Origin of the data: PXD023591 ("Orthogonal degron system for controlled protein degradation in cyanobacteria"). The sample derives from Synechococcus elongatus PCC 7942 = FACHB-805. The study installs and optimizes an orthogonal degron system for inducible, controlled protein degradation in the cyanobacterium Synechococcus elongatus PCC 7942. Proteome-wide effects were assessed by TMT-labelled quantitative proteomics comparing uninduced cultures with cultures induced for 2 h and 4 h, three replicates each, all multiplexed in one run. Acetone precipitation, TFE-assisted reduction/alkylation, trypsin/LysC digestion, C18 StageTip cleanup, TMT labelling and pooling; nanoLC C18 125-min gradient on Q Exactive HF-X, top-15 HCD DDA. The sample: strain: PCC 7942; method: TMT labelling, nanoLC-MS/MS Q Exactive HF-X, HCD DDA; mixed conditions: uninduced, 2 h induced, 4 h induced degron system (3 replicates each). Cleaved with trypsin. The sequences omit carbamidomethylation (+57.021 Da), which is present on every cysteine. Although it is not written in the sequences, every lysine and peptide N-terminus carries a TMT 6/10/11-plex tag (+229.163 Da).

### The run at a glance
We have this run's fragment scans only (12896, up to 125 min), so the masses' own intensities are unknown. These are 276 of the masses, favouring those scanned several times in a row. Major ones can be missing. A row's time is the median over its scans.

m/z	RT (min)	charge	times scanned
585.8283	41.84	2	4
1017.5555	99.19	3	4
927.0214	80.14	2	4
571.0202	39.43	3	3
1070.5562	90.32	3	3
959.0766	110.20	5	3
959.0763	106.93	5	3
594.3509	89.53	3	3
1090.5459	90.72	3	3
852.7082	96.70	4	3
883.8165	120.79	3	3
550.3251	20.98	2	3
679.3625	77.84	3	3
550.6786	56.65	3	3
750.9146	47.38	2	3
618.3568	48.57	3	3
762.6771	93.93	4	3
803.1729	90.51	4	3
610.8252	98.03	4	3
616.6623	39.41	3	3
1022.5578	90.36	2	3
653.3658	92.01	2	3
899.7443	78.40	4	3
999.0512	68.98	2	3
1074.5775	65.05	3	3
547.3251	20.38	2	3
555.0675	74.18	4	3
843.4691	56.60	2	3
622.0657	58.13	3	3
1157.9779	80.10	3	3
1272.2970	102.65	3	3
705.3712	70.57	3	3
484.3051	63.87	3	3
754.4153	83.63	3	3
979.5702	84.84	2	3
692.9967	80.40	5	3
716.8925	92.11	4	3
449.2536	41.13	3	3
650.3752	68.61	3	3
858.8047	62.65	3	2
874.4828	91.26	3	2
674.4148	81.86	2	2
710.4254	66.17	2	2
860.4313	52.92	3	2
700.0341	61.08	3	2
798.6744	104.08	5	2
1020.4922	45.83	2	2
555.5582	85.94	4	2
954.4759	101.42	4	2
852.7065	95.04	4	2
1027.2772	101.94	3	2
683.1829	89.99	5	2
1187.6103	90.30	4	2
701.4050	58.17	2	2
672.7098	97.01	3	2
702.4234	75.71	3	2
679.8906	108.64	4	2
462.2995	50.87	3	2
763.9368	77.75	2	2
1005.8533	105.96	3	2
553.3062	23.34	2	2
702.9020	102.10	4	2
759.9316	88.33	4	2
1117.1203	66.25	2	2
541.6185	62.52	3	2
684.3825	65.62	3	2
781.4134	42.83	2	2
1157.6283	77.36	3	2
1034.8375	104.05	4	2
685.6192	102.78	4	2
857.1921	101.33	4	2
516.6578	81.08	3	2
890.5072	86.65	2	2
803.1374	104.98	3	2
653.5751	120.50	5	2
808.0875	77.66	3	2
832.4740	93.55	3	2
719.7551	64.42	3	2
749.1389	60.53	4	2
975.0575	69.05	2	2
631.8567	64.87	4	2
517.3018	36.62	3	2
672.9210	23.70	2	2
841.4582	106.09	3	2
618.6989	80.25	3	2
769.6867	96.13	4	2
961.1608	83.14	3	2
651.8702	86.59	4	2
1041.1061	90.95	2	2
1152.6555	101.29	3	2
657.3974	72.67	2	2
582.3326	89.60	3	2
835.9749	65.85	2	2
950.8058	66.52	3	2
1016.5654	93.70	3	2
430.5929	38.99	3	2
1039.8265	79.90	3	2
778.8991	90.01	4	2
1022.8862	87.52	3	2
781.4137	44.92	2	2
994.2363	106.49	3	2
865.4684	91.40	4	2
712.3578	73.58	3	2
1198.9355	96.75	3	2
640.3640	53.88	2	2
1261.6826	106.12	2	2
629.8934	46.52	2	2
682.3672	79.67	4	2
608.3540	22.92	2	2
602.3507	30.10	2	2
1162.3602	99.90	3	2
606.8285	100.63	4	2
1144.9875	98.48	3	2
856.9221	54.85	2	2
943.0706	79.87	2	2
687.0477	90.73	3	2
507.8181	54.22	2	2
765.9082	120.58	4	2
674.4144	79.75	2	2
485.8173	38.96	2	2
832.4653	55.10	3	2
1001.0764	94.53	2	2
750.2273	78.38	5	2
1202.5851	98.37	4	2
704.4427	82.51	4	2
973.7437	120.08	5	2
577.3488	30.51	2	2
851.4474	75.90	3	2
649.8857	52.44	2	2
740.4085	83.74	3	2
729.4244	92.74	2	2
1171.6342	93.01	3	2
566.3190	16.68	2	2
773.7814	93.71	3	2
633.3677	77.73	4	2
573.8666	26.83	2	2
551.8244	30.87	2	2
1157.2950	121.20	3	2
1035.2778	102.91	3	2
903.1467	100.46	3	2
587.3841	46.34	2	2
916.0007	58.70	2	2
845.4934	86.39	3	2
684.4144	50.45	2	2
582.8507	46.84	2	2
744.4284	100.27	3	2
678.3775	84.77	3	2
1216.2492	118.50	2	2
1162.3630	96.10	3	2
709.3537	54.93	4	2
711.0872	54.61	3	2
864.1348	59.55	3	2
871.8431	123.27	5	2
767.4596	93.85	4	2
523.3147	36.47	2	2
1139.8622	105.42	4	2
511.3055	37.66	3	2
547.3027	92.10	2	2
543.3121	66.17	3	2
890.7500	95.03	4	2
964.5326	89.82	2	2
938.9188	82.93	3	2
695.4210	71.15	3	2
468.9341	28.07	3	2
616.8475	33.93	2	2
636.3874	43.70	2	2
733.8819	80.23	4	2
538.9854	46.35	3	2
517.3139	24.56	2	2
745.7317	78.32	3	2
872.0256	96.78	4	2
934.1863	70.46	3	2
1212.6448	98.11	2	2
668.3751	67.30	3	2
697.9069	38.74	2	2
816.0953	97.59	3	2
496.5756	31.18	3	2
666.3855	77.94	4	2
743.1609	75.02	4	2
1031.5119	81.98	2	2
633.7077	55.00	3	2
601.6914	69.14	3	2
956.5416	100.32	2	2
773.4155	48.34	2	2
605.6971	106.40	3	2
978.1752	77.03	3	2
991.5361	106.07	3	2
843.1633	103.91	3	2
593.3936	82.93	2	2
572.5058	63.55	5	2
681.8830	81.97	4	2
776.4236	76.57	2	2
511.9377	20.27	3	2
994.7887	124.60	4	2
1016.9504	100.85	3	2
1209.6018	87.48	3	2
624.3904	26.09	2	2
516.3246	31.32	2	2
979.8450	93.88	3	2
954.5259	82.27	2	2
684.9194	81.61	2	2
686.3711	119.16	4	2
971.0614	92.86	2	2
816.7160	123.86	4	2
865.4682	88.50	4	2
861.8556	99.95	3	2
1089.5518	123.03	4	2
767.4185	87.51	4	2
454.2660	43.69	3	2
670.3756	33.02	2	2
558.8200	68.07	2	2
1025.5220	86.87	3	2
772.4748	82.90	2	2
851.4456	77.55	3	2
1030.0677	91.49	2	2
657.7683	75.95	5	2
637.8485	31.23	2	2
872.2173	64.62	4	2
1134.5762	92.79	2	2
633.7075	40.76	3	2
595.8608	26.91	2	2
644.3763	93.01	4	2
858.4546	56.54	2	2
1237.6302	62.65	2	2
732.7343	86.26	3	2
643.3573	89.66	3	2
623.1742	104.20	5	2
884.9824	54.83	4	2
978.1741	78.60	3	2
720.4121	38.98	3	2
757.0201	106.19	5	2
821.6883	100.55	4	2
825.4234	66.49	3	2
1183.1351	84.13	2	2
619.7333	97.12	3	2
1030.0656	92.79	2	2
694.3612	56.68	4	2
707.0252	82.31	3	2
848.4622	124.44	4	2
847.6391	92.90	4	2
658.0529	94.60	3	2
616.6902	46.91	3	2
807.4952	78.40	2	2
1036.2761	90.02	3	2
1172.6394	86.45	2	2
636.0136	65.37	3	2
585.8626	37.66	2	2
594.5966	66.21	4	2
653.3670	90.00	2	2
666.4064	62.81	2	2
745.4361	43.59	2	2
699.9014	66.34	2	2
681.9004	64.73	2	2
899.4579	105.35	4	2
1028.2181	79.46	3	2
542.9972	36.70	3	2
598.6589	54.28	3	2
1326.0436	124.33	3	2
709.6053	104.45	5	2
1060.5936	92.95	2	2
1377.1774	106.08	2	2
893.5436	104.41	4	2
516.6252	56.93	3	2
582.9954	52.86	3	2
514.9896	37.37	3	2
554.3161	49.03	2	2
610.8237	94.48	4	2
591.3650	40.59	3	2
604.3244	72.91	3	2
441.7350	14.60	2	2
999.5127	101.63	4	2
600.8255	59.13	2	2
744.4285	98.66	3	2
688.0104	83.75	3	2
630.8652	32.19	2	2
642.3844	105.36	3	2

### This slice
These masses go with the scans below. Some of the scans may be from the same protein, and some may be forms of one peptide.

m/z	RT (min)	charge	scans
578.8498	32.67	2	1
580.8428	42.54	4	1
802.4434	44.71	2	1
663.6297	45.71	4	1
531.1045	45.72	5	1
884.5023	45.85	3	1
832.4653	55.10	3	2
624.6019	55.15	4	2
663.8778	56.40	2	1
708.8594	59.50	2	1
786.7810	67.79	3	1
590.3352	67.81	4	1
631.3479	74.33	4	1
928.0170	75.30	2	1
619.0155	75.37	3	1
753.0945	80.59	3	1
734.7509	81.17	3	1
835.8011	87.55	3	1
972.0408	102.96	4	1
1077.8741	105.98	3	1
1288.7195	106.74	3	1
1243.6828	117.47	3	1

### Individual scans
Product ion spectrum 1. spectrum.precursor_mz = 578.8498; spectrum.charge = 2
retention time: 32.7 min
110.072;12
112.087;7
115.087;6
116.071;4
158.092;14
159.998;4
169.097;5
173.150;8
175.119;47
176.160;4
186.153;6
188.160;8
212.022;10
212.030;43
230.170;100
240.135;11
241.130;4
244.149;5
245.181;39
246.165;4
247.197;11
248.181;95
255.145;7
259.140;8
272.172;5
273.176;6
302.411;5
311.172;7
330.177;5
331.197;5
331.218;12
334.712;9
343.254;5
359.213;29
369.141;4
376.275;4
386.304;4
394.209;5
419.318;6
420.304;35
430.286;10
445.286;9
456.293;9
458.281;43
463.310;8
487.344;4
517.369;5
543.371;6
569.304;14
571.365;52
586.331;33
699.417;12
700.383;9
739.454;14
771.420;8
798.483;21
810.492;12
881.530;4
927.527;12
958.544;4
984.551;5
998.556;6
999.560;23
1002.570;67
Annotated peaks: R-NH3 immonium at 112.087, y1-NH3+ at 158.092, y1+ at 175.119, whole tag at 230.170, internal-PAA at 240.135, y2-NH3+ at 259.140, internal-PAAA at 311.172, y3-NH3+ at 330.177, a1+ at 331.218, b1+ at 359.213, a2+ at 430.286, b2+ at 458.281, a3+ at 543.371, y6-NH3+ at 569.304, b3+ at 571.365, y6+ at 586.331, y7+ at 699.417, b5+ at 739.454, y8+ at 798.483, b6+ at 810.492, b7+ at 881.530
Best candidate: EVIPAAATR
Match confidence: 99%
Source protein: Glucose-1-phosphate adenylyltransferase (glgC, Q31QN4)

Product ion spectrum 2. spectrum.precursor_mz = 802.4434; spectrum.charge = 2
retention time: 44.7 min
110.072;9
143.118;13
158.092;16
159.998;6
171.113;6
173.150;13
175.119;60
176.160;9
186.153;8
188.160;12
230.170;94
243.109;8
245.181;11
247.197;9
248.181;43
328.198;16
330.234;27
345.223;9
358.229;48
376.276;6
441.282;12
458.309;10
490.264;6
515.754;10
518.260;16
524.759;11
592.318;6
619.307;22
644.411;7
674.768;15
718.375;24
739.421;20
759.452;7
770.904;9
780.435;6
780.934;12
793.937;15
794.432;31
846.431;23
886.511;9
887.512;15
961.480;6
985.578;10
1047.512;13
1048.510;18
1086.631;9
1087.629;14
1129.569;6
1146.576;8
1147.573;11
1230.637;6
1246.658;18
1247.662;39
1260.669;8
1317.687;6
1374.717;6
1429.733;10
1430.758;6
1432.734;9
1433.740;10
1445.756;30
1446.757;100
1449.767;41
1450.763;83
Annotated peaks: y1-NH3+ at 158.092, y1+ at 175.119, whole tag at 230.170, y3-NH3+ at 328.198, a1+ at 330.234, y3+ at 345.223, b1+ at 358.229, y4-NH3+ at 441.282, y4+ at 458.309, a2+ at 490.264, b2+ at 518.260, b3+ at 619.307, y6+ at 644.411, b4+ at 718.375, parent-NH3++ at 793.937, b5+ at 846.431, y8+ at 886.511, y9+ at 985.578, b7+ at 1047.512, y10+ at 1086.631, b8+ at 1146.576, b8+ iso1 at 1147.573, y11+ at 1246.658
Best candidate: QCTVQNSVLGIR
Match confidence: 99%
Source protein: Glucose-1-phosphate adenylyltransferase (glgC, Q31QN4)

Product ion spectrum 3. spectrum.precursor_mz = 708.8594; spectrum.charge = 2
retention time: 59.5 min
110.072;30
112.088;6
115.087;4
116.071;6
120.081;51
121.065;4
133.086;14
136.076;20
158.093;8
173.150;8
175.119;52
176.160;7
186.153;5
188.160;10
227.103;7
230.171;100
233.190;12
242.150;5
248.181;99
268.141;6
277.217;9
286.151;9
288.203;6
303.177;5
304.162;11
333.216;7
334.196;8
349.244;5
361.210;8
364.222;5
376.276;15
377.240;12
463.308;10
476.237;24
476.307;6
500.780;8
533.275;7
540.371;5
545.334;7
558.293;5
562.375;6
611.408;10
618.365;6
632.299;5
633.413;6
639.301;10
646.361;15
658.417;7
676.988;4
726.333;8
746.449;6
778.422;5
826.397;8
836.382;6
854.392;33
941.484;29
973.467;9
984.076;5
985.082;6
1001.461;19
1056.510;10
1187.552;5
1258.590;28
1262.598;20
Annotated peaks: R-NH3 immonium at 112.088, F immonium at 120.081, Y immonium at 136.076, y1-NH3+ at 158.093, y1+ at 175.119, whole tag at 230.171, y2-NH3+ at 286.151, y2+ at 303.177, a1+ at 333.216, b1+ at 361.210, b2+ at 476.237, b3+ at 639.301, b4+ at 726.333, y6+ at 778.422, a5+ at 826.397, b5-H2O+ at 836.382, b5+ at 854.392, y7+ at 941.484, a6+ at 973.467, b6+ at 1001.461, y8+ at 1056.510
Best candidate: MDYSQFIQR
Match confidence: 99%
Source protein: Glucose-1-phosphate adenylyltransferase (glgC, Q31QN4)

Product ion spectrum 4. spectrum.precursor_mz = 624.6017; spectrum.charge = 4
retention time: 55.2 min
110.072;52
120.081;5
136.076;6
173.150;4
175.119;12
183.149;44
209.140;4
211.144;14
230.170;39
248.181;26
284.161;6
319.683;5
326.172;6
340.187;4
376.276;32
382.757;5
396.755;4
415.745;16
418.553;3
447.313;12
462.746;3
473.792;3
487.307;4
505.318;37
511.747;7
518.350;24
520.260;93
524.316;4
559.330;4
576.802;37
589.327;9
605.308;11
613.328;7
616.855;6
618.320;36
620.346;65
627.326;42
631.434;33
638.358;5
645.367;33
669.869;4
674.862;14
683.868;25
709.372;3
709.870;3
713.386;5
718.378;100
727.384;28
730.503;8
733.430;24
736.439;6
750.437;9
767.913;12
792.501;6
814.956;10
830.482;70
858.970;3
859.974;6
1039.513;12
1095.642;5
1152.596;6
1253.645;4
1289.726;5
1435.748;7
Annotated peaks: H immonium at 110.072, internal-LP-CO at 183.149, internal-LP at 211.144, whole tag at 230.170, b3++ at 319.683, internal-PID at 326.172, y1+ at 376.276, y5++ at 415.745, b9+++ at 418.553, b6++ at 462.746, y2-H2O+ at 487.307, y2+ at 505.318, b7-NH3++ at 511.747, b7++ at 520.260, b8++ at 576.802, b9-H2O++ at 618.320, y3+ at 620.346, b9++ at 627.326, b3+ at 638.358, b10-H2O++ at 674.862, b10++ at 683.868, b11-H2O++ at 718.378, b11++ at 727.384, y4+ at 733.430, b12-H2O++ at 767.913, y5+ at 830.482, b7+ at 1039.513, b8+ at 1152.596, b9+ at 1253.645, b11-H2O+ at 1435.748
Best candidate: HRDTNADITLSVLPIDEK
Match confidence: 99%
Source protein: Glucose-1-phosphate adenylyltransferase (glgC, Q31QN4)

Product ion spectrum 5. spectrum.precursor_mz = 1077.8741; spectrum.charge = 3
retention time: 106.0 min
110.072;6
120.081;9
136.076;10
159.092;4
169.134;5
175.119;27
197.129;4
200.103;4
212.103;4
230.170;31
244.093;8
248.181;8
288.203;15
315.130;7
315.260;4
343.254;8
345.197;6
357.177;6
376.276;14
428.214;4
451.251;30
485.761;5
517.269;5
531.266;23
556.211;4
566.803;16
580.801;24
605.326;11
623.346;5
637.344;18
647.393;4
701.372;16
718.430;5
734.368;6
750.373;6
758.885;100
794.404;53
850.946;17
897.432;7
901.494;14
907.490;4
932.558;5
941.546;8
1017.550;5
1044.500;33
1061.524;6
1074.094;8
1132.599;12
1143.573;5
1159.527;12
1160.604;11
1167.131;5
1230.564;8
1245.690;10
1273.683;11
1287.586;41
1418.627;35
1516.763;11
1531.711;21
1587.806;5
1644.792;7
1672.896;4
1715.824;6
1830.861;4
Annotated peaks: F immonium at 120.081, Y immonium at 136.076, y1+ at 175.119, whole tag at 230.170, internal-QD at 244.093, y2+ at 288.203, internal-QDA at 315.130, internal-IQD at 357.177, internal-IQDA at 428.214, b6++ at 451.251, b7++ at 531.266, b8++ at 580.801, y5+ at 605.326, b9++ at 637.344, b10++ at 701.372, y6+ at 734.368, b11-NH3++ at 750.373, b11++ at 758.885, b12++ at 794.404, b13++ at 850.946, y7+ at 897.432, b6+ at 901.494, b14++ at 907.490, y8+ at 1044.500, b7+ at 1061.524, a8+ at 1132.599, b8-NH3+ at 1143.573, y9+ at 1159.527, b8+ at 1160.604, y10+ at 1230.564, a9+ at 1245.690, b9+ at 1273.683, y11+ at 1287.586, y12+ at 1418.627, b11+ at 1516.763, y13+ at 1531.711, b12+ at 1587.806, y14+ at 1644.792, y15+ at 1715.824, y16+ at 1830.861
Best candidate: SRIEADCVIQDALLMGADFYETSELR
Match confidence: 99%
Source protein: Glucose-1-phosphate adenylyltransferase (glgC, Q31QN4)

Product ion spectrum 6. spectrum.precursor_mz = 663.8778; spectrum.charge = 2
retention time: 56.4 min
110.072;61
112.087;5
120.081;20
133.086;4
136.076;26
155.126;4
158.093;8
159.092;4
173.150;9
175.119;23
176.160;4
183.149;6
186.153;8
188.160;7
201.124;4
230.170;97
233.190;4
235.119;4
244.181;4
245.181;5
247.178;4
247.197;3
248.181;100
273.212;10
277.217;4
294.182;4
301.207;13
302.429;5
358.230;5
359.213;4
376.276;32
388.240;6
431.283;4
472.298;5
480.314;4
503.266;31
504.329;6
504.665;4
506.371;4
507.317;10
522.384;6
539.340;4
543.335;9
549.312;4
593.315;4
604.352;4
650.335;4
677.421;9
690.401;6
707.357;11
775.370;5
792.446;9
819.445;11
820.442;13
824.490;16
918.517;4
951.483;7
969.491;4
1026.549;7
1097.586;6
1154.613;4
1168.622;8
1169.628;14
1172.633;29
Annotated peaks: F immonium at 120.081, whole tag at 230.170, a1+ at 273.212, b1+ at 301.207, y1+ at 376.276, b2+ at 388.240, b3+ at 503.266, y2+ at 507.317, b4+ at 650.335, y4+ at 677.421, b5+ at 707.357, a6+ at 792.446, b6+ at 820.442, y5+ at 824.490, b7+ at 951.483, y7+ at 1026.549
Best candidate: ASDFGLMK
Match confidence: 99%
Source protein: Glucose-1-phosphate adenylyltransferase (glgC, Q31QN4)

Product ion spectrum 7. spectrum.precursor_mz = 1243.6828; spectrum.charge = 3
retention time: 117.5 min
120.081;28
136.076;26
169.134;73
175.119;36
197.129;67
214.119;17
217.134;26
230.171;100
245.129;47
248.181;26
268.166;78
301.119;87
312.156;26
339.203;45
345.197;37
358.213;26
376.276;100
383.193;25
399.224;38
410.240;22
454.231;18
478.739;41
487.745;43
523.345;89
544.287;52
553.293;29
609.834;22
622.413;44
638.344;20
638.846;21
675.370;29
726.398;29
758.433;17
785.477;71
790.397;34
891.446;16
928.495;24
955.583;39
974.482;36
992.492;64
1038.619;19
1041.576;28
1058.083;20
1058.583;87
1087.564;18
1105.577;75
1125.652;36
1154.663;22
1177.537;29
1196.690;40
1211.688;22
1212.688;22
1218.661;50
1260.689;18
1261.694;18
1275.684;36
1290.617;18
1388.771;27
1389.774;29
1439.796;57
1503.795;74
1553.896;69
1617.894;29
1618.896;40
Annotated peaks: F immonium at 120.081, Y immonium at 136.076, internal-AAA at 214.119, whole tag at 230.171, internal-PVA at 268.166, internal-DPV at 312.156, internal-PVAA at 339.203, internal-PFI at 358.213, y1+ at 376.276, internal-GLDP at 383.193, internal-LGLD at 399.224, internal-PVAAA at 410.240, y2+ at 523.345, y3+ at 622.413, b4+ at 675.370, b5-CH4SO+ at 726.398, y4+ at 785.477, b5+ at 790.397, b6+ at 891.446, b7-CH4SO+ at 928.495, y6+ at 955.583, b7-H2O+ at 974.482, b7+ at 992.492, y7-CH4SO+ at 1038.619, b8-CH4SO+ at 1041.576, b8-H2O+ at 1087.564, b8+ at 1105.577, y8-CH4SO+ at 1125.652, b9-CH4SO+ at 1154.663, y9-CH4SO+ at 1196.690, b10-CH4SO+ at 1211.688, b10-CH4SO+ iso1 at 1212.688, b9+ at 1218.661, y9+ at 1260.689, y9+ iso1 at 1261.694, b10+ at 1275.684, b11+ at 1388.771, b11+ iso1 at 1389.774, b12-CH4SO+ at 1439.796, b12+ at 1503.795, y12-CH4SO+ at 1553.896, y12+ at 1617.894, y12+ iso1 at 1618.896
Best candidate: AM[+15.9949]QVDTTILGLDPVAAAAQPFIASM[+15.9949]GIYVFK
Match confidence: 99%
Source protein: Glucose-1-phosphate adenylyltransferase (glgC, Q31QN4)

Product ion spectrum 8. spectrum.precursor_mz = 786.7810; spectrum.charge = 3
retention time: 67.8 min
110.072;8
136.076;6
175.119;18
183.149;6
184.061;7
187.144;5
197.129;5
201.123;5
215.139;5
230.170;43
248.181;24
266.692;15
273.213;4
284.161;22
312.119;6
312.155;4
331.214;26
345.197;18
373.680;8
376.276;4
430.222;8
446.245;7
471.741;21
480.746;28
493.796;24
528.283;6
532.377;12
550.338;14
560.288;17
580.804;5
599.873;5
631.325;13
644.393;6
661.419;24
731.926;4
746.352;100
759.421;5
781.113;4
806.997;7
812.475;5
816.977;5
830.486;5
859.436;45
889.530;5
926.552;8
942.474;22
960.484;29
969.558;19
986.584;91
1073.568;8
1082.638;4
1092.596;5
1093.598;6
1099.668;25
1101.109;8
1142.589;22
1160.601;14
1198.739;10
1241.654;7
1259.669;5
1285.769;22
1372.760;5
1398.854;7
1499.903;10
Annotated peaks: y1+ at 175.119, internal-IT-CO at 187.144, internal-IT-H2O at 197.129, internal-LS at 201.123, internal-IT at 215.139, whole tag at 230.170, y2++ at 266.692, y3++ at 331.214, b1+ at 345.197, b2+ at 446.245, y6++ at 493.796, y2+ at 532.377, y7++ at 550.338, b3+ at 560.288, y8++ at 599.873, b4+ at 631.325, y3-NH3+ at 644.393, y3+ at 661.419, b5+ at 746.352, y4-NH3+ at 759.421, parent-NH3+++ at 781.113, y12++ at 806.997, internal-PIDEK at 812.475, b6+ at 859.436, y5+ at 889.530, b7-H2O+ at 942.474, b7+ at 960.484, y6-NH3+ at 969.558, y6+ at 986.584, b8+ at 1073.568, y7-NH3+ at 1082.638, y7+ at 1099.668, b9-H2O+ at 1142.589, b9+ at 1160.601, y8+ at 1198.739, b10-H2O+ at 1241.654, b10+ at 1259.669, y9+ at 1285.769, b11+ at 1372.760, y10+ at 1398.854, y11+ at 1499.903
Best candidate: DTNADITLSVLPIDEKR
Match confidence: 99%
Source protein: Glucose-1-phosphate adenylyltransferase (glgC, Q31QN4)

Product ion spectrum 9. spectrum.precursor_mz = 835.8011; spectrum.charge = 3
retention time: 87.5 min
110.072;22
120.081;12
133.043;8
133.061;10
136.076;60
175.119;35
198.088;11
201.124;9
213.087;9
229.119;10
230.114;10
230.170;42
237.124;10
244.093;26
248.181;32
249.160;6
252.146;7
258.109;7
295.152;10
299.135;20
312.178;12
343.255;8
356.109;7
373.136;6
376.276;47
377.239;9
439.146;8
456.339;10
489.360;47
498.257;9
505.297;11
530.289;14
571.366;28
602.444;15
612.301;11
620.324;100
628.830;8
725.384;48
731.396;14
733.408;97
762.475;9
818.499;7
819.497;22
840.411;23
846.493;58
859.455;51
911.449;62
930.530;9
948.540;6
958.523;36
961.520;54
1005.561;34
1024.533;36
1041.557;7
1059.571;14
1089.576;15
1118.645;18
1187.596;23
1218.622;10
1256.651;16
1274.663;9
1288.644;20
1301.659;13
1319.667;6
Annotated peaks: C(cam) immonium at 133.043, whole tag at 230.170, internal-GEG at 244.093, b1+ at 343.255, y1+ at 376.276, b2+ at 456.339, y2+ at 489.360, b3+ at 571.366, y3+ at 602.444, b4+ at 731.396, y4+ at 762.475, y5+ at 819.497, b5+ at 859.455, y6-H2O+ at 930.530, y6+ at 948.540, b6+ at 958.523, y7+ at 1005.561, b7-H2O+ at 1041.557, b7+ at 1059.571, y8+ at 1118.645, b9-H2O+ at 1256.651, b9+ at 1274.663
Best candidate: LLDCQVTQSIIGEGCILK
Match confidence: 99%
Source protein: Glucose-1-phosphate adenylyltransferase (glgC, Q31QN4)
Another precursor seems to contribute: FQDLIDQETYIADLNWHR, charge 3, m/z 836.09; its peaks: y1+ at 175.119, y2+ at 312.178, y3+ at 498.257, b2+ at 505.297, y4+ at 612.301, b3+ at 620.324, y5+ at 725.384, b4+ at 733.408, y6+ at 840.411, b5+ at 846.493, y7+ at 911.449, b6+ at 961.520, y8+ at 1024.533, b7+ at 1089.576, y9+ at 1187.596, b8+ at 1218.622, y10+ at 1288.644, b9+ at 1319.667

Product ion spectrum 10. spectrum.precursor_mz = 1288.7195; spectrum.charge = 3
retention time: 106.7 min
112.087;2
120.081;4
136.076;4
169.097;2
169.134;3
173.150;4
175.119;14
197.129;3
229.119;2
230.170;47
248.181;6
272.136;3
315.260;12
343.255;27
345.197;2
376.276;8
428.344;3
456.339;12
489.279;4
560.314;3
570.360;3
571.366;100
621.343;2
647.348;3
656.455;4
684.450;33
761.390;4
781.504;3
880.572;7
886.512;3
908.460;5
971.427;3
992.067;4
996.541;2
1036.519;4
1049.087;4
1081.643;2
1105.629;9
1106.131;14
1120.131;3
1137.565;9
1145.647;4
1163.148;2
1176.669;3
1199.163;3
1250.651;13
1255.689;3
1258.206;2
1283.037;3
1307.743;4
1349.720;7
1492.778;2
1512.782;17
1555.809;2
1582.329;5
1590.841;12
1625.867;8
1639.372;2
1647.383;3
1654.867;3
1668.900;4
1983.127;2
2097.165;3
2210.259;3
Annotated peaks: R-NH3 immonium at 112.087, F immonium at 120.081, Y immonium at 136.076, internal-PV-CO at 169.134, y1+ at 175.119, internal-PV at 197.129, internal-ID at 229.119, whole tag at 230.170, y2-NH3+ at 272.136, a1+ at 315.260, b1+ at 343.255, a2+ at 428.344, b2+ at 456.339, y4+ at 489.279, y5+ at 560.314, b3+ at 571.366, y6+ at 647.348, a4+ at 656.455, b4+ at 684.450, y7+ at 761.390, b5+ at 781.504, b6+ at 880.572, y8+ at 908.460, y15++ at 992.067, y9+ at 1036.519, y16++ at 1049.087, b8+ at 1081.643, y17++ at 1105.629, y17++ iso1 at 1106.131, b16++ at 1120.131, y10+ at 1137.565, y18++ at 1163.148, b17++ at 1176.669, y11+ at 1250.651, y20++ at 1255.689, b18++ at 1258.206, parent-NH3+++ at 1283.037, b19++ at 1307.743, y12+ at 1349.720, y24++ at 1492.778, y13+ at 1512.782, y26-NH3++ at 1582.329, y26++ at 1590.841, y14+ at 1625.867, y27++ at 1647.383, b13+ at 1654.867, y15+ at 1983.127, y16+ at 2097.165, y17+ at 2210.259
Best candidate: LIDIPVSNCINADINKIYVLTQFNSASLNR
Match confidence: 90%
Source protein: Glucose-1-phosphate adenylyltransferase (glgC, Q31QN4)

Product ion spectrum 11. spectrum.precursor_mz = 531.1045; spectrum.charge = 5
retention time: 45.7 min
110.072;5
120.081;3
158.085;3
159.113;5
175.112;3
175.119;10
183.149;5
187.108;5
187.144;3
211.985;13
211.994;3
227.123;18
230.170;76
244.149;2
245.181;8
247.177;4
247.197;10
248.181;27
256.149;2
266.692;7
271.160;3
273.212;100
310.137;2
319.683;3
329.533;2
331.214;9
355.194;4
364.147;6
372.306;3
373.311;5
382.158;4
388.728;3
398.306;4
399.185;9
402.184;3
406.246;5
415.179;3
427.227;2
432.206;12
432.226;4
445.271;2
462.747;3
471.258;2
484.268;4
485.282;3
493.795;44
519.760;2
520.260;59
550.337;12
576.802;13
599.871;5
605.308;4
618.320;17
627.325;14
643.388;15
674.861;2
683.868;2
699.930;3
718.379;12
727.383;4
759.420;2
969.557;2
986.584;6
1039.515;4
Compared with scan 4, this peptide measures about 156.11 Da heavier. Shared peaks include that scan's b3++, b6++, b7+, b7++, b8++, b9++, b10++ and b11++. Moved by the same mass, divided by the ion's charge: scan 4's y5+ to 986.584 (y6+ here), y5++ to 493.795 (y6++ here).
Annotated peaks: H immonium at 110.072, internal-SV-CO at 159.113, y1+ at 175.119, internal-SV at 187.108, whole tag at 230.170, y2++ at 266.692, b3++ at 319.683, y6+++ at 329.533, y3++ at 331.214, y4++ at 388.728, b5++ at 427.227, y5++ at 445.271, b6++ at 462.747, y6-NH3++ at 485.282, y6++ at 493.795, b7++ at 520.260, y7++ at 550.337, b8++ at 576.802, y8++ at 599.871, b9-H2O++ at 618.320, b9++ at 627.325, y9++ at 643.388, b10-H2O++ at 674.861, b10++ at 683.868, y10++ at 699.930, b11-H2O++ at 718.379, b11++ at 727.383, y4-NH3+ at 759.420, y6-NH3+ at 969.557, y6+ at 986.584, b7+ at 1039.515
Best candidate: HRDTNADITLSVLPIDEKR
Match confidence: 99%
Source protein: Glucose-1-phosphate adenylyltransferase (glgC, Q31QN4)

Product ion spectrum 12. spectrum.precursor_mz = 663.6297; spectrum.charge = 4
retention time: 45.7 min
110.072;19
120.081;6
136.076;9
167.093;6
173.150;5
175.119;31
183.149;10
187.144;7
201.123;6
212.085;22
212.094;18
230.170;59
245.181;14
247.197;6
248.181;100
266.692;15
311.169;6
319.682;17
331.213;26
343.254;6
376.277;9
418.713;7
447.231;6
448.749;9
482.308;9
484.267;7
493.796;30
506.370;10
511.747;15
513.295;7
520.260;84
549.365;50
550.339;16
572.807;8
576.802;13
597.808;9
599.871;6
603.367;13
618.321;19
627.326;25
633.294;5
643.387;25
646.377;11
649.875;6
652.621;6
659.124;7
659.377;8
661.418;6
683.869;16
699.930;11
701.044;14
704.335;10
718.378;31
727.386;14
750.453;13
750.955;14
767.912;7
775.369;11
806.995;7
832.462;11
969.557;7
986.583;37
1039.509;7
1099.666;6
Same neutral mass as scan 11, in a different charge state and at about the same time. The peaks in common include scan 11's y2++, y3++, y6+, y6++, y7++, y8++, y9++ and y10++.
Annotated peaks: H immonium at 110.072, y1+ at 175.119, internal-LS at 201.123, whole tag at 230.170, y2++ at 266.692, b3-NH3++ at 311.169, b3++ at 319.682, y3++ at 331.213, b5-NH3++ at 418.713, y6++ at 493.796, b7-NH3++ at 511.747, b7++ at 520.260, y7++ at 550.339, b8++ at 576.802, y8++ at 599.871, b9-H2O++ at 618.321, b9++ at 627.326, y9++ at 643.387, parent-H2O++++ at 659.124, parent-NH3++++ at 659.377, y3+ at 661.418, b10++ at 683.869, y10++ at 699.930, b11-H2O++ at 718.378, b11++ at 727.386, y11++ at 750.453, y11++ iso1 at 750.955, b12-H2O++ at 767.912, y12++ at 806.995, y6-NH3+ at 969.557, y6+ at 986.583, b7+ at 1039.509, y7+ at 1099.666
Best candidate: HRDTNADITLSVLPIDEKR
Match confidence: 99%
Source protein: Glucose-1-phosphate adenylyltransferase (glgC, Q31QN4)

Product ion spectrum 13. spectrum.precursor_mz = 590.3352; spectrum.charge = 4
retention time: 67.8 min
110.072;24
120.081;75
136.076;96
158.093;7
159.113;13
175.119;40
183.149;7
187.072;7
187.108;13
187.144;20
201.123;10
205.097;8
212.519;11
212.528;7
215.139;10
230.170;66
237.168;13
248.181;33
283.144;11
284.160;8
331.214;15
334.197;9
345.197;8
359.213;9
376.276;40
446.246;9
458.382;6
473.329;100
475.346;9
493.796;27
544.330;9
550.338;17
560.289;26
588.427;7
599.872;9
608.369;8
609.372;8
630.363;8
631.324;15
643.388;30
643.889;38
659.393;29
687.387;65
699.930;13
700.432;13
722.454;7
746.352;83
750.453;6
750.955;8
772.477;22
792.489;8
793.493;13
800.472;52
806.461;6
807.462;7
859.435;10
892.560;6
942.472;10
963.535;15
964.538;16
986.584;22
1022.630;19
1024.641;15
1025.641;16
The same neutral mass as scan 8, at another charge and at about the same time. Shared peaks include that scan's b5+, b6+, y1+, y3++, y6+, y6++, y7++ and y8++.
Annotated peaks: y1-NH3+ at 158.093, y1+ at 175.119, whole tag at 230.170, y3++ at 331.214, b1+ at 345.197, b2+ at 446.246, y6++ at 493.796, y7++ at 550.338, b3+ at 560.289, y8++ at 599.872, b4+ at 631.324, y9++ at 643.388, y9++ iso1 at 643.889, y10++ at 699.930, y10++ iso1 at 700.432, b5+ at 746.352, y11++ at 750.453, y11++ iso1 at 750.955, b6+ at 859.435, b7-H2O+ at 942.472, y6+ at 986.584
Best candidate: DTNADITLSVLPIDEKR
Match confidence: 99%
Source protein: Glucose-1-phosphate adenylyltransferase (glgC, Q31QN4)
Another precursor seems to contribute: ELTGGIYFGEPK, charge 3, m/z 590.33; its peaks: y1+ at 376.276, y2+ at 473.329, b4+ at 630.363, y4+ at 659.393, b5+ at 687.387, b6+ at 800.472, y5+ at 806.461, b7+ at 963.535

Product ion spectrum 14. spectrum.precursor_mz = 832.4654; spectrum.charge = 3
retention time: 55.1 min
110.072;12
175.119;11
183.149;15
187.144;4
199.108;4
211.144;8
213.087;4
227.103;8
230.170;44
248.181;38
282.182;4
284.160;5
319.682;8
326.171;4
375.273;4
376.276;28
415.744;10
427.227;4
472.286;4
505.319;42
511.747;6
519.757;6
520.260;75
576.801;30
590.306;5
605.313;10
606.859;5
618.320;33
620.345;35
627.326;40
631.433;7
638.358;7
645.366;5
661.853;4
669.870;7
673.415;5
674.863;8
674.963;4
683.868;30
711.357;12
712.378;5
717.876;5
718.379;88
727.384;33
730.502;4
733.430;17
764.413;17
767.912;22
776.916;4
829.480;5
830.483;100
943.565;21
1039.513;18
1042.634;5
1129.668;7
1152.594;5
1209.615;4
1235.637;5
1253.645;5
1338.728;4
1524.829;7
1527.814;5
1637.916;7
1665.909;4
Same neutral mass as scan 4, in a different charge state and at about the same time. The peaks in common include scan 4's b10++, b11++, y1+, y2+, y3+, y4+, y5+ and y5++.
Annotated peaks: H immonium at 110.072, internal-LP-CO at 183.149, internal-LP at 211.144, whole tag at 230.170, b3++ at 319.682, internal-PID at 326.171, y1+ at 376.276, y5++ at 415.744, b5++ at 427.227, y6++ at 472.286, y2+ at 505.319, b7-NH3++ at 511.747, b7++ at 520.260, b8++ at 576.801, b9-H2O++ at 618.320, y3+ at 620.345, b9++ at 627.326, b3+ at 638.358, b10-H2O++ at 674.863, b10++ at 683.868, b11-H2O++ at 718.379, b11++ at 727.384, y4+ at 733.430, b12-H2O++ at 767.912, b12++ at 776.916, y5+ at 830.483, y6+ at 943.565, b7+ at 1039.513, y7+ at 1042.634, y8+ at 1129.668, b8+ at 1152.594, b9-H2O+ at 1235.637, b9+ at 1253.645, a13+ at 1637.916, b13+ at 1665.909
Best candidate: HRDTNADITLSVLPIDEK
Match confidence: 99%
Source protein: Glucose-1-phosphate adenylyltransferase (glgC, Q31QN4)

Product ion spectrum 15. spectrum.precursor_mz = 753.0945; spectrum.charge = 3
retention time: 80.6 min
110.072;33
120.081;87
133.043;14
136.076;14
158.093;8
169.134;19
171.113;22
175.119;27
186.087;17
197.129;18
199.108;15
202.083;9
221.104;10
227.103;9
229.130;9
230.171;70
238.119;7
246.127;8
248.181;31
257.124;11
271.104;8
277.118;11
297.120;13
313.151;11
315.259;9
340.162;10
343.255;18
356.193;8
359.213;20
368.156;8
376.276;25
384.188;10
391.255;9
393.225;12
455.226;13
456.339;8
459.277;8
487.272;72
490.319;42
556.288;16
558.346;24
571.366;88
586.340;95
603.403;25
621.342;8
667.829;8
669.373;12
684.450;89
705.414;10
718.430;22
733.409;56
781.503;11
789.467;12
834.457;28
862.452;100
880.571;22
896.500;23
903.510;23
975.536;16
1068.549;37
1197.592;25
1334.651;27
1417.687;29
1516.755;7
Compared with scan 10, the neutral mass is about 1606.87 Da lighter. The peaks in common include scan 10's b1+, b2+, b3+, b4+, b5+ and b6+.
Annotated peaks: C(cam) immonium at 133.043, whole tag at 230.171, a1+ at 315.259, b1+ at 343.255, y1+ at 376.276, b2+ at 456.339, y2+ at 490.319, b3+ at 571.366, y3+ at 603.403, b4+ at 684.450, y4+ at 718.430, b5+ at 781.503, y5+ at 789.467, b6+ at 880.571, y6+ at 903.510
Best candidate: LIDIPVSNCINADINK
Match confidence: 99%
Source protein: Glucose-1-phosphate adenylyltransferase (glgC, Q31QN4)
Another precursor seems to contribute: EQVFELPTGGAAVM[+15.9949]HEGDNLLYFAR, charge 4, m/z 753.13; its peaks: y1+ at 175.119, y3+ at 393.225, b2+ at 487.272, y4+ at 556.288, b3+ at 586.340, y5+ at 669.373, b4+ at 733.409, b5+ at 862.452, y7+ at 896.500, b6+ at 975.536, y9+ at 1068.549, y10+ at 1197.592, y11+ at 1334.651

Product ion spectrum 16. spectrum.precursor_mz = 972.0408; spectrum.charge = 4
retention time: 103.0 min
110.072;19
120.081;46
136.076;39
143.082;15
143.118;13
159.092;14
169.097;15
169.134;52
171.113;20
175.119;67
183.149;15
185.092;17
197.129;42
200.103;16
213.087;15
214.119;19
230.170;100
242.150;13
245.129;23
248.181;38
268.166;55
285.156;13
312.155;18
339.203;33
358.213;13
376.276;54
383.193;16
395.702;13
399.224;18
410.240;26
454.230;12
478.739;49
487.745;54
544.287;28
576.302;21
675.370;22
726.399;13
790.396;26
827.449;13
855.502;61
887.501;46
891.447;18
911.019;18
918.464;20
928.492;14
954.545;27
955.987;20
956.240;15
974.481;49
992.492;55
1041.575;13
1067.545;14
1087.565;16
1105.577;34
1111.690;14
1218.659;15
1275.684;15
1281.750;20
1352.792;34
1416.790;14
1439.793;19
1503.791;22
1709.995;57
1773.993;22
Compared with scan 7, this peptide measures about 156.11 Da heavier. Recurring here: that scan's b4+, b5+, b6+, b7+, b8+, b9+, b10+ and b12+. Moved by the same mass: scan 7's y6+ to 1111.690 (y7+ here), y9+ to 1416.790 (y10+ here), y12+ to 1773.993 (y13+ here).
Annotated peaks: F immonium at 120.081, Y immonium at 136.076, y1+ at 175.119, internal-AAA at 214.119, whole tag at 230.170, internal-VAA at 242.150, internal-PVA at 268.166, internal-AAAA at 285.156, internal-DPV at 312.155, internal-PVAA at 339.203, internal-PFI at 358.213, internal-GLDP at 383.193, internal-LGLD at 399.224, internal-PVAAA at 410.240, b3+ at 576.302, b4+ at 675.370, b5-CH4SO+ at 726.399, b5+ at 790.396, b6-CH4SO+ at 827.449, y13-CH4SO++ at 855.502, y13++ at 887.501, b6+ at 891.447, b7-CH4SO+ at 928.492, b7-H2O+ at 974.481, b7+ at 992.492, b8-CH4SO+ at 1041.575, b8-H2O+ at 1087.565, b8+ at 1105.577, y7+ at 1111.690, b9+ at 1218.659, b10+ at 1275.684, y9-CH4SO+ at 1281.750, y10-CH4SO+ at 1352.792, y10+ at 1416.790, b12-CH4SO+ at 1439.793, b12+ at 1503.791, y13-CH4SO+ at 1709.995, y13+ at 1773.993
Best candidate: AM[+15.9949]QVDTTILGLDPVAAAAQPFIASM[+15.9949]GIYVFKR
Match confidence: 90%
Source protein: Glucose-1-phosphate adenylyltransferase (glgC, Q31QN4)

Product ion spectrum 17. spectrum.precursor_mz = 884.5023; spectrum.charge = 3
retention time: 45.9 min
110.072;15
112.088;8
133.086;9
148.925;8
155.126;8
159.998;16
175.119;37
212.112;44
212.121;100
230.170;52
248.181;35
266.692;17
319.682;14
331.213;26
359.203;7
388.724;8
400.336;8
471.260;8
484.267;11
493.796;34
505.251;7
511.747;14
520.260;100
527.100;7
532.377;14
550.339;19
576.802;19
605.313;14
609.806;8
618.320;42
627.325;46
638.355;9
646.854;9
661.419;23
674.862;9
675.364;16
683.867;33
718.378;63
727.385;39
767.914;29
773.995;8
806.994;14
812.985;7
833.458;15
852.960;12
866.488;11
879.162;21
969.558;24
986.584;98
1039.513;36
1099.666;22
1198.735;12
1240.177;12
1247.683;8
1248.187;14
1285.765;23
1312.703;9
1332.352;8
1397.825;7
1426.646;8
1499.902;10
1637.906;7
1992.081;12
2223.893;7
The same neutral mass as scan 11, in a different charge state and at about the same time. The peaks in common include that scan's b11++, y1+, y2++, y3++, y4++, y6+, y6++ and y7++.
Annotated peaks: H immonium at 110.072, R-NH3 immonium at 112.088, y1+ at 175.119, whole tag at 230.170, y2++ at 266.692, b3++ at 319.682, y3++ at 331.213, y4++ at 388.724, y6++ at 493.796, b7-NH3++ at 511.747, b7++ at 520.260, y2+ at 532.377, y7++ at 550.339, b8++ at 576.802, b9-H2O++ at 618.320, b9++ at 627.325, b3+ at 638.355, y3+ at 661.419, b10-H2O++ at 674.862, b10++ at 683.867, b11-H2O++ at 718.378, b11++ at 727.385, b12-H2O++ at 767.914, y12++ at 806.994, b13++ at 833.458, y6-NH3+ at 969.558, y6+ at 986.584, b7+ at 1039.513, y7+ at 1099.666, y8+ at 1198.735, y9+ at 1285.765, y11+ at 1499.902
Best candidate: HRDTNADITLSVLPIDEKR
Match confidence: 99%
Source protein: Glucose-1-phosphate adenylyltransferase (glgC, Q31QN4)

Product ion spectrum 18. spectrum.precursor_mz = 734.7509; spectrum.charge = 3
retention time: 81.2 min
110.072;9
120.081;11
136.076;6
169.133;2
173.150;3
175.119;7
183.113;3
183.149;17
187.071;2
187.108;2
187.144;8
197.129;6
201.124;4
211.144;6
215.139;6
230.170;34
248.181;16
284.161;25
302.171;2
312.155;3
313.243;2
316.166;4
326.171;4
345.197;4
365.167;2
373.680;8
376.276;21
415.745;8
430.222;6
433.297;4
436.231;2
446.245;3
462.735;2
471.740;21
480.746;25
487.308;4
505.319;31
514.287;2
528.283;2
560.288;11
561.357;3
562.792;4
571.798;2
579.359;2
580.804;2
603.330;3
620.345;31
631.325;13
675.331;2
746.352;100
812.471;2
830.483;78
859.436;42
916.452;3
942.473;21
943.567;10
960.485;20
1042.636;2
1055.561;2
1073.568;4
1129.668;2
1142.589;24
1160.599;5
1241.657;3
Relative to scan 13, this peptide measures about 156.08 Da lighter. The peaks in common include that scan's b1+, b2+, b3+, b4+, b5+ and b6+. Moved by the same mass, divided by the ion's charge: that scan's y6++ to 415.745 (y5++ here).
Annotated peaks: internal-LS-H2O at 183.113, internal-LP-CO at 183.149, internal-AD at 187.071, internal-SV at 187.108, internal-IT-CO at 187.144, internal-IT-H2O at 197.129, internal-LS at 201.124, internal-LP at 211.144, internal-IT at 215.139, whole tag at 230.170, internal-TLS-H2O at 284.161, internal-TLS at 302.171, internal-PID at 326.171, b1+ at 345.197, y1+ at 376.276, y5++ at 415.745, b2+ at 446.245, y2-H2O+ at 487.308, y2+ at 505.319, b3+ at 560.288, a4+ at 603.330, y3+ at 620.345, b4+ at 631.325, b5+ at 746.352, y5-H2O+ at 812.471, y5+ at 830.483, b6+ at 859.436, b7-H2O+ at 942.473, y6+ at 943.567, b7+ at 960.485, y7+ at 1042.636, b8-H2O+ at 1055.561, b8+ at 1073.568, y8+ at 1129.668, b9-H2O+ at 1142.589, b9+ at 1160.599, b10-H2O+ at 1241.657
Best candidate: DTNADITLSVLPIDEK
Match confidence: 99%
Source protein: Glucose-1-phosphate adenylyltransferase (glgC, Q31QN4)

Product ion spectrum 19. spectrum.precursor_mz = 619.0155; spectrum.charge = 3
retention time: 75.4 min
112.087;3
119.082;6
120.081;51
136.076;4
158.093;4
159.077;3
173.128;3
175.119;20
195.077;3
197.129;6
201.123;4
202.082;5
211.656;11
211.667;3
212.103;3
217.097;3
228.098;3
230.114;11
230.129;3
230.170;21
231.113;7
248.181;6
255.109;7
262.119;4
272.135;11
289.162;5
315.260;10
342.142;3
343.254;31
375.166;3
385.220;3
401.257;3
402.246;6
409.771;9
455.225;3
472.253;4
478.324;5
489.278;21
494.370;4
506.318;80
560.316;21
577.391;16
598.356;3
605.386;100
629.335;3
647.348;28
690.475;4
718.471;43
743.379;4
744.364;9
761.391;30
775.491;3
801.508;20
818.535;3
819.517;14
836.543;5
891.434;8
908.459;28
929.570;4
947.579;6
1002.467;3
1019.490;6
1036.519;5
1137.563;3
Against scan 10, the neutral mass is about 2009.11 Da lighter. Recurring here: that scan's y1+, y4+, y5+, y6+, y7+, y8+, y9+ and y10+.
Annotated peaks: R-NH3 immonium at 112.087, F immonium at 120.081, Y immonium at 136.076, y1-NH3+ at 158.093, internal-SA at 159.077, internal-SL-CO at 173.128, y1+ at 175.119, internal-SL at 201.123, internal-NS at 202.082, internal-TQ-H2O at 212.103, internal-TQ at 230.114, whole tag at 230.170, internal-FN at 262.119, y2-NH3+ at 272.135, y2+ at 289.162, a1+ at 315.260, b1+ at 343.254, y3-NH3+ at 385.220, y3+ at 402.246, y4-NH3+ at 472.253, a2+ at 478.324, y4+ at 489.278, b2+ at 506.318, y5+ at 560.316, a3+ at 577.391, b3+ at 605.386, y6-H2O+ at 629.335, y6+ at 647.348, a4+ at 690.475, b4+ at 718.471, y7-H2O+ at 743.379, y7-NH3+ at 744.364, y7+ at 761.391, b5-H2O+ at 801.508, b5+ at 819.517, y8-NH3+ at 891.434, y8+ at 908.459, b6-H2O+ at 929.570, b6+ at 947.579, y9-NH3+ at 1019.490, y9+ at 1036.519, y10+ at 1137.563
Best candidate: IYVLTQFNSASLNR
Match confidence: 99%
Source protein: Glucose-1-phosphate adenylyltransferase (glgC, Q31QN4)

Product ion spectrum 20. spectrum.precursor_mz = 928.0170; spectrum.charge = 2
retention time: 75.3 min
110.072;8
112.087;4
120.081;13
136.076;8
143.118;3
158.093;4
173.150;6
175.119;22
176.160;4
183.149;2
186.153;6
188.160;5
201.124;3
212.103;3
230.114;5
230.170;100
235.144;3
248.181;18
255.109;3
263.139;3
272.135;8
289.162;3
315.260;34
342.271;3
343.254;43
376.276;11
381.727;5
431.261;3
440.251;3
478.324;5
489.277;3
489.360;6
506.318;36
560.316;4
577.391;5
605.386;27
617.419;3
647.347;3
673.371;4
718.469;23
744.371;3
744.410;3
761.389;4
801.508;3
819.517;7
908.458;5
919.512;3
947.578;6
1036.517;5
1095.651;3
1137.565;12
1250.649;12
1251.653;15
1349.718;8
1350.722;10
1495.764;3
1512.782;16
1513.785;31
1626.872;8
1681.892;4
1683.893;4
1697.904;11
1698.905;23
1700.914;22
The same neutral mass as scan 19, in a different charge state and at about the same time. Shared peaks include scan 19's y2+, y4+, y5+, y6+, y7+, y8+, y9+ and y10+.
Annotated peaks: R-NH3 immonium at 112.087, F immonium at 120.081, Y immonium at 136.076, y1-NH3+ at 158.093, y1+ at 175.119, internal-SL at 201.124, internal-TQ-H2O at 212.103, internal-TQ at 230.114, whole tag at 230.170, internal-YV-CO at 235.144, internal-YV at 263.139, y2-NH3+ at 272.135, y2+ at 289.162, a1+ at 315.260, b1+ at 343.254, a2+ at 478.324, y4+ at 489.277, b2+ at 506.318, y5+ at 560.316, a3+ at 577.391, b3+ at 605.386, y6+ at 647.347, b4+ at 718.469, y7-NH3+ at 744.371, y7+ at 761.389, b5-H2O+ at 801.508, b5+ at 819.517, y8+ at 908.458, parent-NH3++ at 919.512, b6+ at 947.578, y9+ at 1036.517, y10+ at 1137.565, y11+ at 1250.649, y11+ iso1 at 1251.653, y12+ at 1349.718, y12+ iso1 at 1350.722, y13-NH3+ at 1495.764, y13+ at 1512.782
Best candidate: IYVLTQFNSASLNR
Match confidence: 99%
Source protein: Glucose-1-phosphate adenylyltransferase (glgC, Q31QN4)

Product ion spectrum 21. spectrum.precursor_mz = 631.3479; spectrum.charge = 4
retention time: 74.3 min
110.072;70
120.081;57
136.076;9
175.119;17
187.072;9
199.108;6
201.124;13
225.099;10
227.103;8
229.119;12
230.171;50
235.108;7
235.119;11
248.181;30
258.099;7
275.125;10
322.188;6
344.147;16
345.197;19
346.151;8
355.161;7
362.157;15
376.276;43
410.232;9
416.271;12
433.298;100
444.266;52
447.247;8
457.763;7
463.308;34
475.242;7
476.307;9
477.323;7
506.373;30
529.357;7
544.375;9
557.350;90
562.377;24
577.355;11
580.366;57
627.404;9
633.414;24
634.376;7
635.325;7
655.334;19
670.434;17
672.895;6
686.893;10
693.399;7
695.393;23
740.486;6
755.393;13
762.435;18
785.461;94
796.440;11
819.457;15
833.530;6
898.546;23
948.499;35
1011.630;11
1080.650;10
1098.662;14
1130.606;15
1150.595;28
Annotated peaks: H immonium at 110.072, F immonium at 120.081, internal-PE-CO at 199.108, internal-LS at 201.124, internal-SH at 225.099, internal-PE at 227.103, internal-ID at 229.119, whole tag at 230.171, internal-HP at 235.119, internal-HH at 275.125, internal-SHH-H2O at 344.147, b1+ at 345.197, internal-PEQ at 355.161, internal-SHH at 362.157, y1+ at 376.276, a2+ at 416.271, y2+ at 433.298, b2+ at 444.266, internal-LSHH at 475.242, a3+ at 529.357, b3+ at 557.350, y3+ at 580.366, y9-H2O++ at 635.325, b4+ at 670.434, b10++ at 686.893, y4+ at 695.393, b5+ at 785.461, y5+ at 796.440, b6+ at 898.546, b7+ at 1011.630, b8-H2O+ at 1080.650, b8+ at 1098.662, y8+ at 1150.595
Best candidate: DVLIDLLSHHPEQTDFGK
Match confidence: 99%
Source protein: Glucose-1-phosphate adenylyltransferase (glgC, Q31QN4)
Another precursor seems to contribute: FVTGQGEISLAVSK, charge 3, m/z 632.04; its peaks: y2+ at 463.308, b2+ at 476.307, y3+ at 562.377, b3+ at 577.355, y4+ at 633.414, b4+ at 634.376, b5+ at 762.435, b6+ at 819.457, y6+ at 833.530, b7+ at 948.499

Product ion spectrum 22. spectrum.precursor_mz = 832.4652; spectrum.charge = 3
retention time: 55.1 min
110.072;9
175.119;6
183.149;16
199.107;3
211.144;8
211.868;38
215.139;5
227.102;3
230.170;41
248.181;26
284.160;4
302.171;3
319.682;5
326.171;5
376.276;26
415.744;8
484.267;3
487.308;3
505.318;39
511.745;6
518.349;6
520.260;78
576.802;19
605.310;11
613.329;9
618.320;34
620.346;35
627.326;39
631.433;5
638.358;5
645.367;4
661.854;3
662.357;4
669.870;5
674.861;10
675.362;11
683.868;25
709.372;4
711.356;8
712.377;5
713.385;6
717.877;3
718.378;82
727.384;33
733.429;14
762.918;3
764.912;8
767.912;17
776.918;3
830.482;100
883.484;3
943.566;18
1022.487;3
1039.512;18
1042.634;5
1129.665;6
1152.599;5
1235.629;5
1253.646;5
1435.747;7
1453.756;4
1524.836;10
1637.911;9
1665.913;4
Same precursor as scan 14 and at about the same time. Shared peaks include scan 14's y2+, y3+, y4+, y5+, y5++, y6+, y7+ and y8+.
Annotated peaks: H immonium at 110.072, internal-LP-CO at 183.149, internal-LP at 211.144, internal-IT at 215.139, whole tag at 230.170, internal-TLS-H2O at 284.160, internal-TLS at 302.171, b3++ at 319.682, internal-PID at 326.171, y1+ at 376.276, y5++ at 415.744, y2-H2O+ at 487.308, y2+ at 505.318, b7-NH3++ at 511.745, b7++ at 520.260, b8++ at 576.802, b9-H2O++ at 618.320, y3+ at 620.346, b9++ at 627.326, b3+ at 638.358, b10-H2O++ at 674.861, b10-H2O++ iso1 at 675.362, b10++ at 683.868, b11-H2O++ at 718.378, b11++ at 727.384, y4+ at 733.429, b12-H2O++ at 767.912, b12++ at 776.918, y5+ at 830.482, y6+ at 943.566, b7-NH3+ at 1022.487, b7+ at 1039.512, y7+ at 1042.634, y8+ at 1129.665, b8+ at 1152.599, b9-H2O+ at 1235.629, b9+ at 1253.646, b11-H2O+ at 1435.747, b11+ at 1453.756, a13+ at 1637.911, b13+ at 1665.913
Best candidate: HRDTNADITLSVLPIDEK
Match confidence: 99%
Source protein: Glucose-1-phosphate adenylyltransferase (glgC, Q31QN4)

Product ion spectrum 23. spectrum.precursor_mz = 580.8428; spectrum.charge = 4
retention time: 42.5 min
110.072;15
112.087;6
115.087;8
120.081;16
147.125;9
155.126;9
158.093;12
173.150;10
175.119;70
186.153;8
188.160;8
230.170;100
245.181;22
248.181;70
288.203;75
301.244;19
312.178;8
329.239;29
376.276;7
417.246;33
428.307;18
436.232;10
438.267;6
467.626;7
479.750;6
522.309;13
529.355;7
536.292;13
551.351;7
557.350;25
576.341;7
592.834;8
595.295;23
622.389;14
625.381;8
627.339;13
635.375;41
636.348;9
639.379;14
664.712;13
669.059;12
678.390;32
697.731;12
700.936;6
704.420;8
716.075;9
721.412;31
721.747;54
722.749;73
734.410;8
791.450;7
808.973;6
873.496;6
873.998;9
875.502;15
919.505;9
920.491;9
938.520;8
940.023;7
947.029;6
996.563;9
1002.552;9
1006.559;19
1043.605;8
Annotated peaks: R-NH3 immonium at 112.087, F immonium at 120.081, y1-NH3+ at 158.093, y1+ at 175.119, whole tag at 230.170, y2+ at 288.203, a1+ at 301.244, b1+ at 329.239, y3+ at 417.246, b2+ at 428.307, y8+++ at 467.626, y7++ at 522.309, a3+ at 529.355, b3+ at 557.350, parent-H2O++++ at 576.341, b11+++ at 635.375, b7++ at 639.379, y13+++ at 664.712, b12+++ at 678.390, y8++ at 700.936, b4+ at 704.420, internal-FSEK at 721.412, b5+ at 791.450, y10++ at 808.973, y11-H2O++ at 873.496, y11-NH3++ at 873.998, b6+ at 920.491, y12-NH3++ at 938.520, y12++ at 947.029, y13++ at 996.563, y7+ at 1043.605
Best candidate: VVEFSEKPKGDELR
Match confidence: 99%
Source protein: Glucose-1-phosphate adenylyltransferase (glgC, Q31QN4)

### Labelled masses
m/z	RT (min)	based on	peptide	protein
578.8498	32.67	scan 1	EVIPAAATR	glgC
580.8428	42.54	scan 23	VVEFSEKPKGDELR	glgC
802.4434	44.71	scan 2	QCTVQNSVLGIR	glgC
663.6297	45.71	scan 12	HRDTNADITLSVLPIDEKR	glgC
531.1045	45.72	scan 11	HRDTNADITLSVLPIDEKR	glgC
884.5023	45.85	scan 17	HRDTNADITLSVLPIDEKR	glgC
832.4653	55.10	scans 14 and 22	HRDTNADITLSVLPIDEK	glgC
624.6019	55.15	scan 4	HRDTNADITLSVLPIDEK	glgC
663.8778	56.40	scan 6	ASDFGLMK	glgC
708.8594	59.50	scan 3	MDYSQFIQR	glgC
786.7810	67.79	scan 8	DTNADITLSVLPIDEKR	glgC
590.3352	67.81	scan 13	DTNADITLSVLPIDEKR	glgC
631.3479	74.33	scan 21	DVLIDLLSHHPEQTDFGK	glgC
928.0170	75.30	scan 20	IYVLTQFNSASLNR	glgC
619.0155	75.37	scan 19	IYVLTQFNSASLNR	glgC
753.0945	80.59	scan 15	LIDIPVSNCINADINK	glgC
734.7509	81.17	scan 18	DTNADITLSVLPIDEK	glgC
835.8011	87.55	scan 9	LLDCQVTQSIIGEGCILK	glgC
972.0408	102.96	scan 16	AM[+15.9949]QVDTTILGLDPVAAAAQPFIASM[+15.9949]GIYVFKR	glgC
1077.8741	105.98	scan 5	SRIEADCVIQDALLMGADFYETSELR	glgC
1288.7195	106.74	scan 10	LIDIPVSNCINADINKIYVLTQFNSASLNR	glgC
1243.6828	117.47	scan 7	AM[+15.9949]QVDTTILGLDPVAAAAQPFIASM[+15.9949]GIYVFK	glgC

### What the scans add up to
- Scans 1, 2, 3, 4, 5, 6, 7, 8, 9, 10, 11, 12, 13, 14, 15, 16, 17, 18, 19, 20, 21, 22 and 23: 17 peptides of Glucose-1-phosphate adenylyltransferase (glgC, Q31QN4). These scans cover residues 37-66, 131-166, 173-245 and 302-357 of its 430 residues.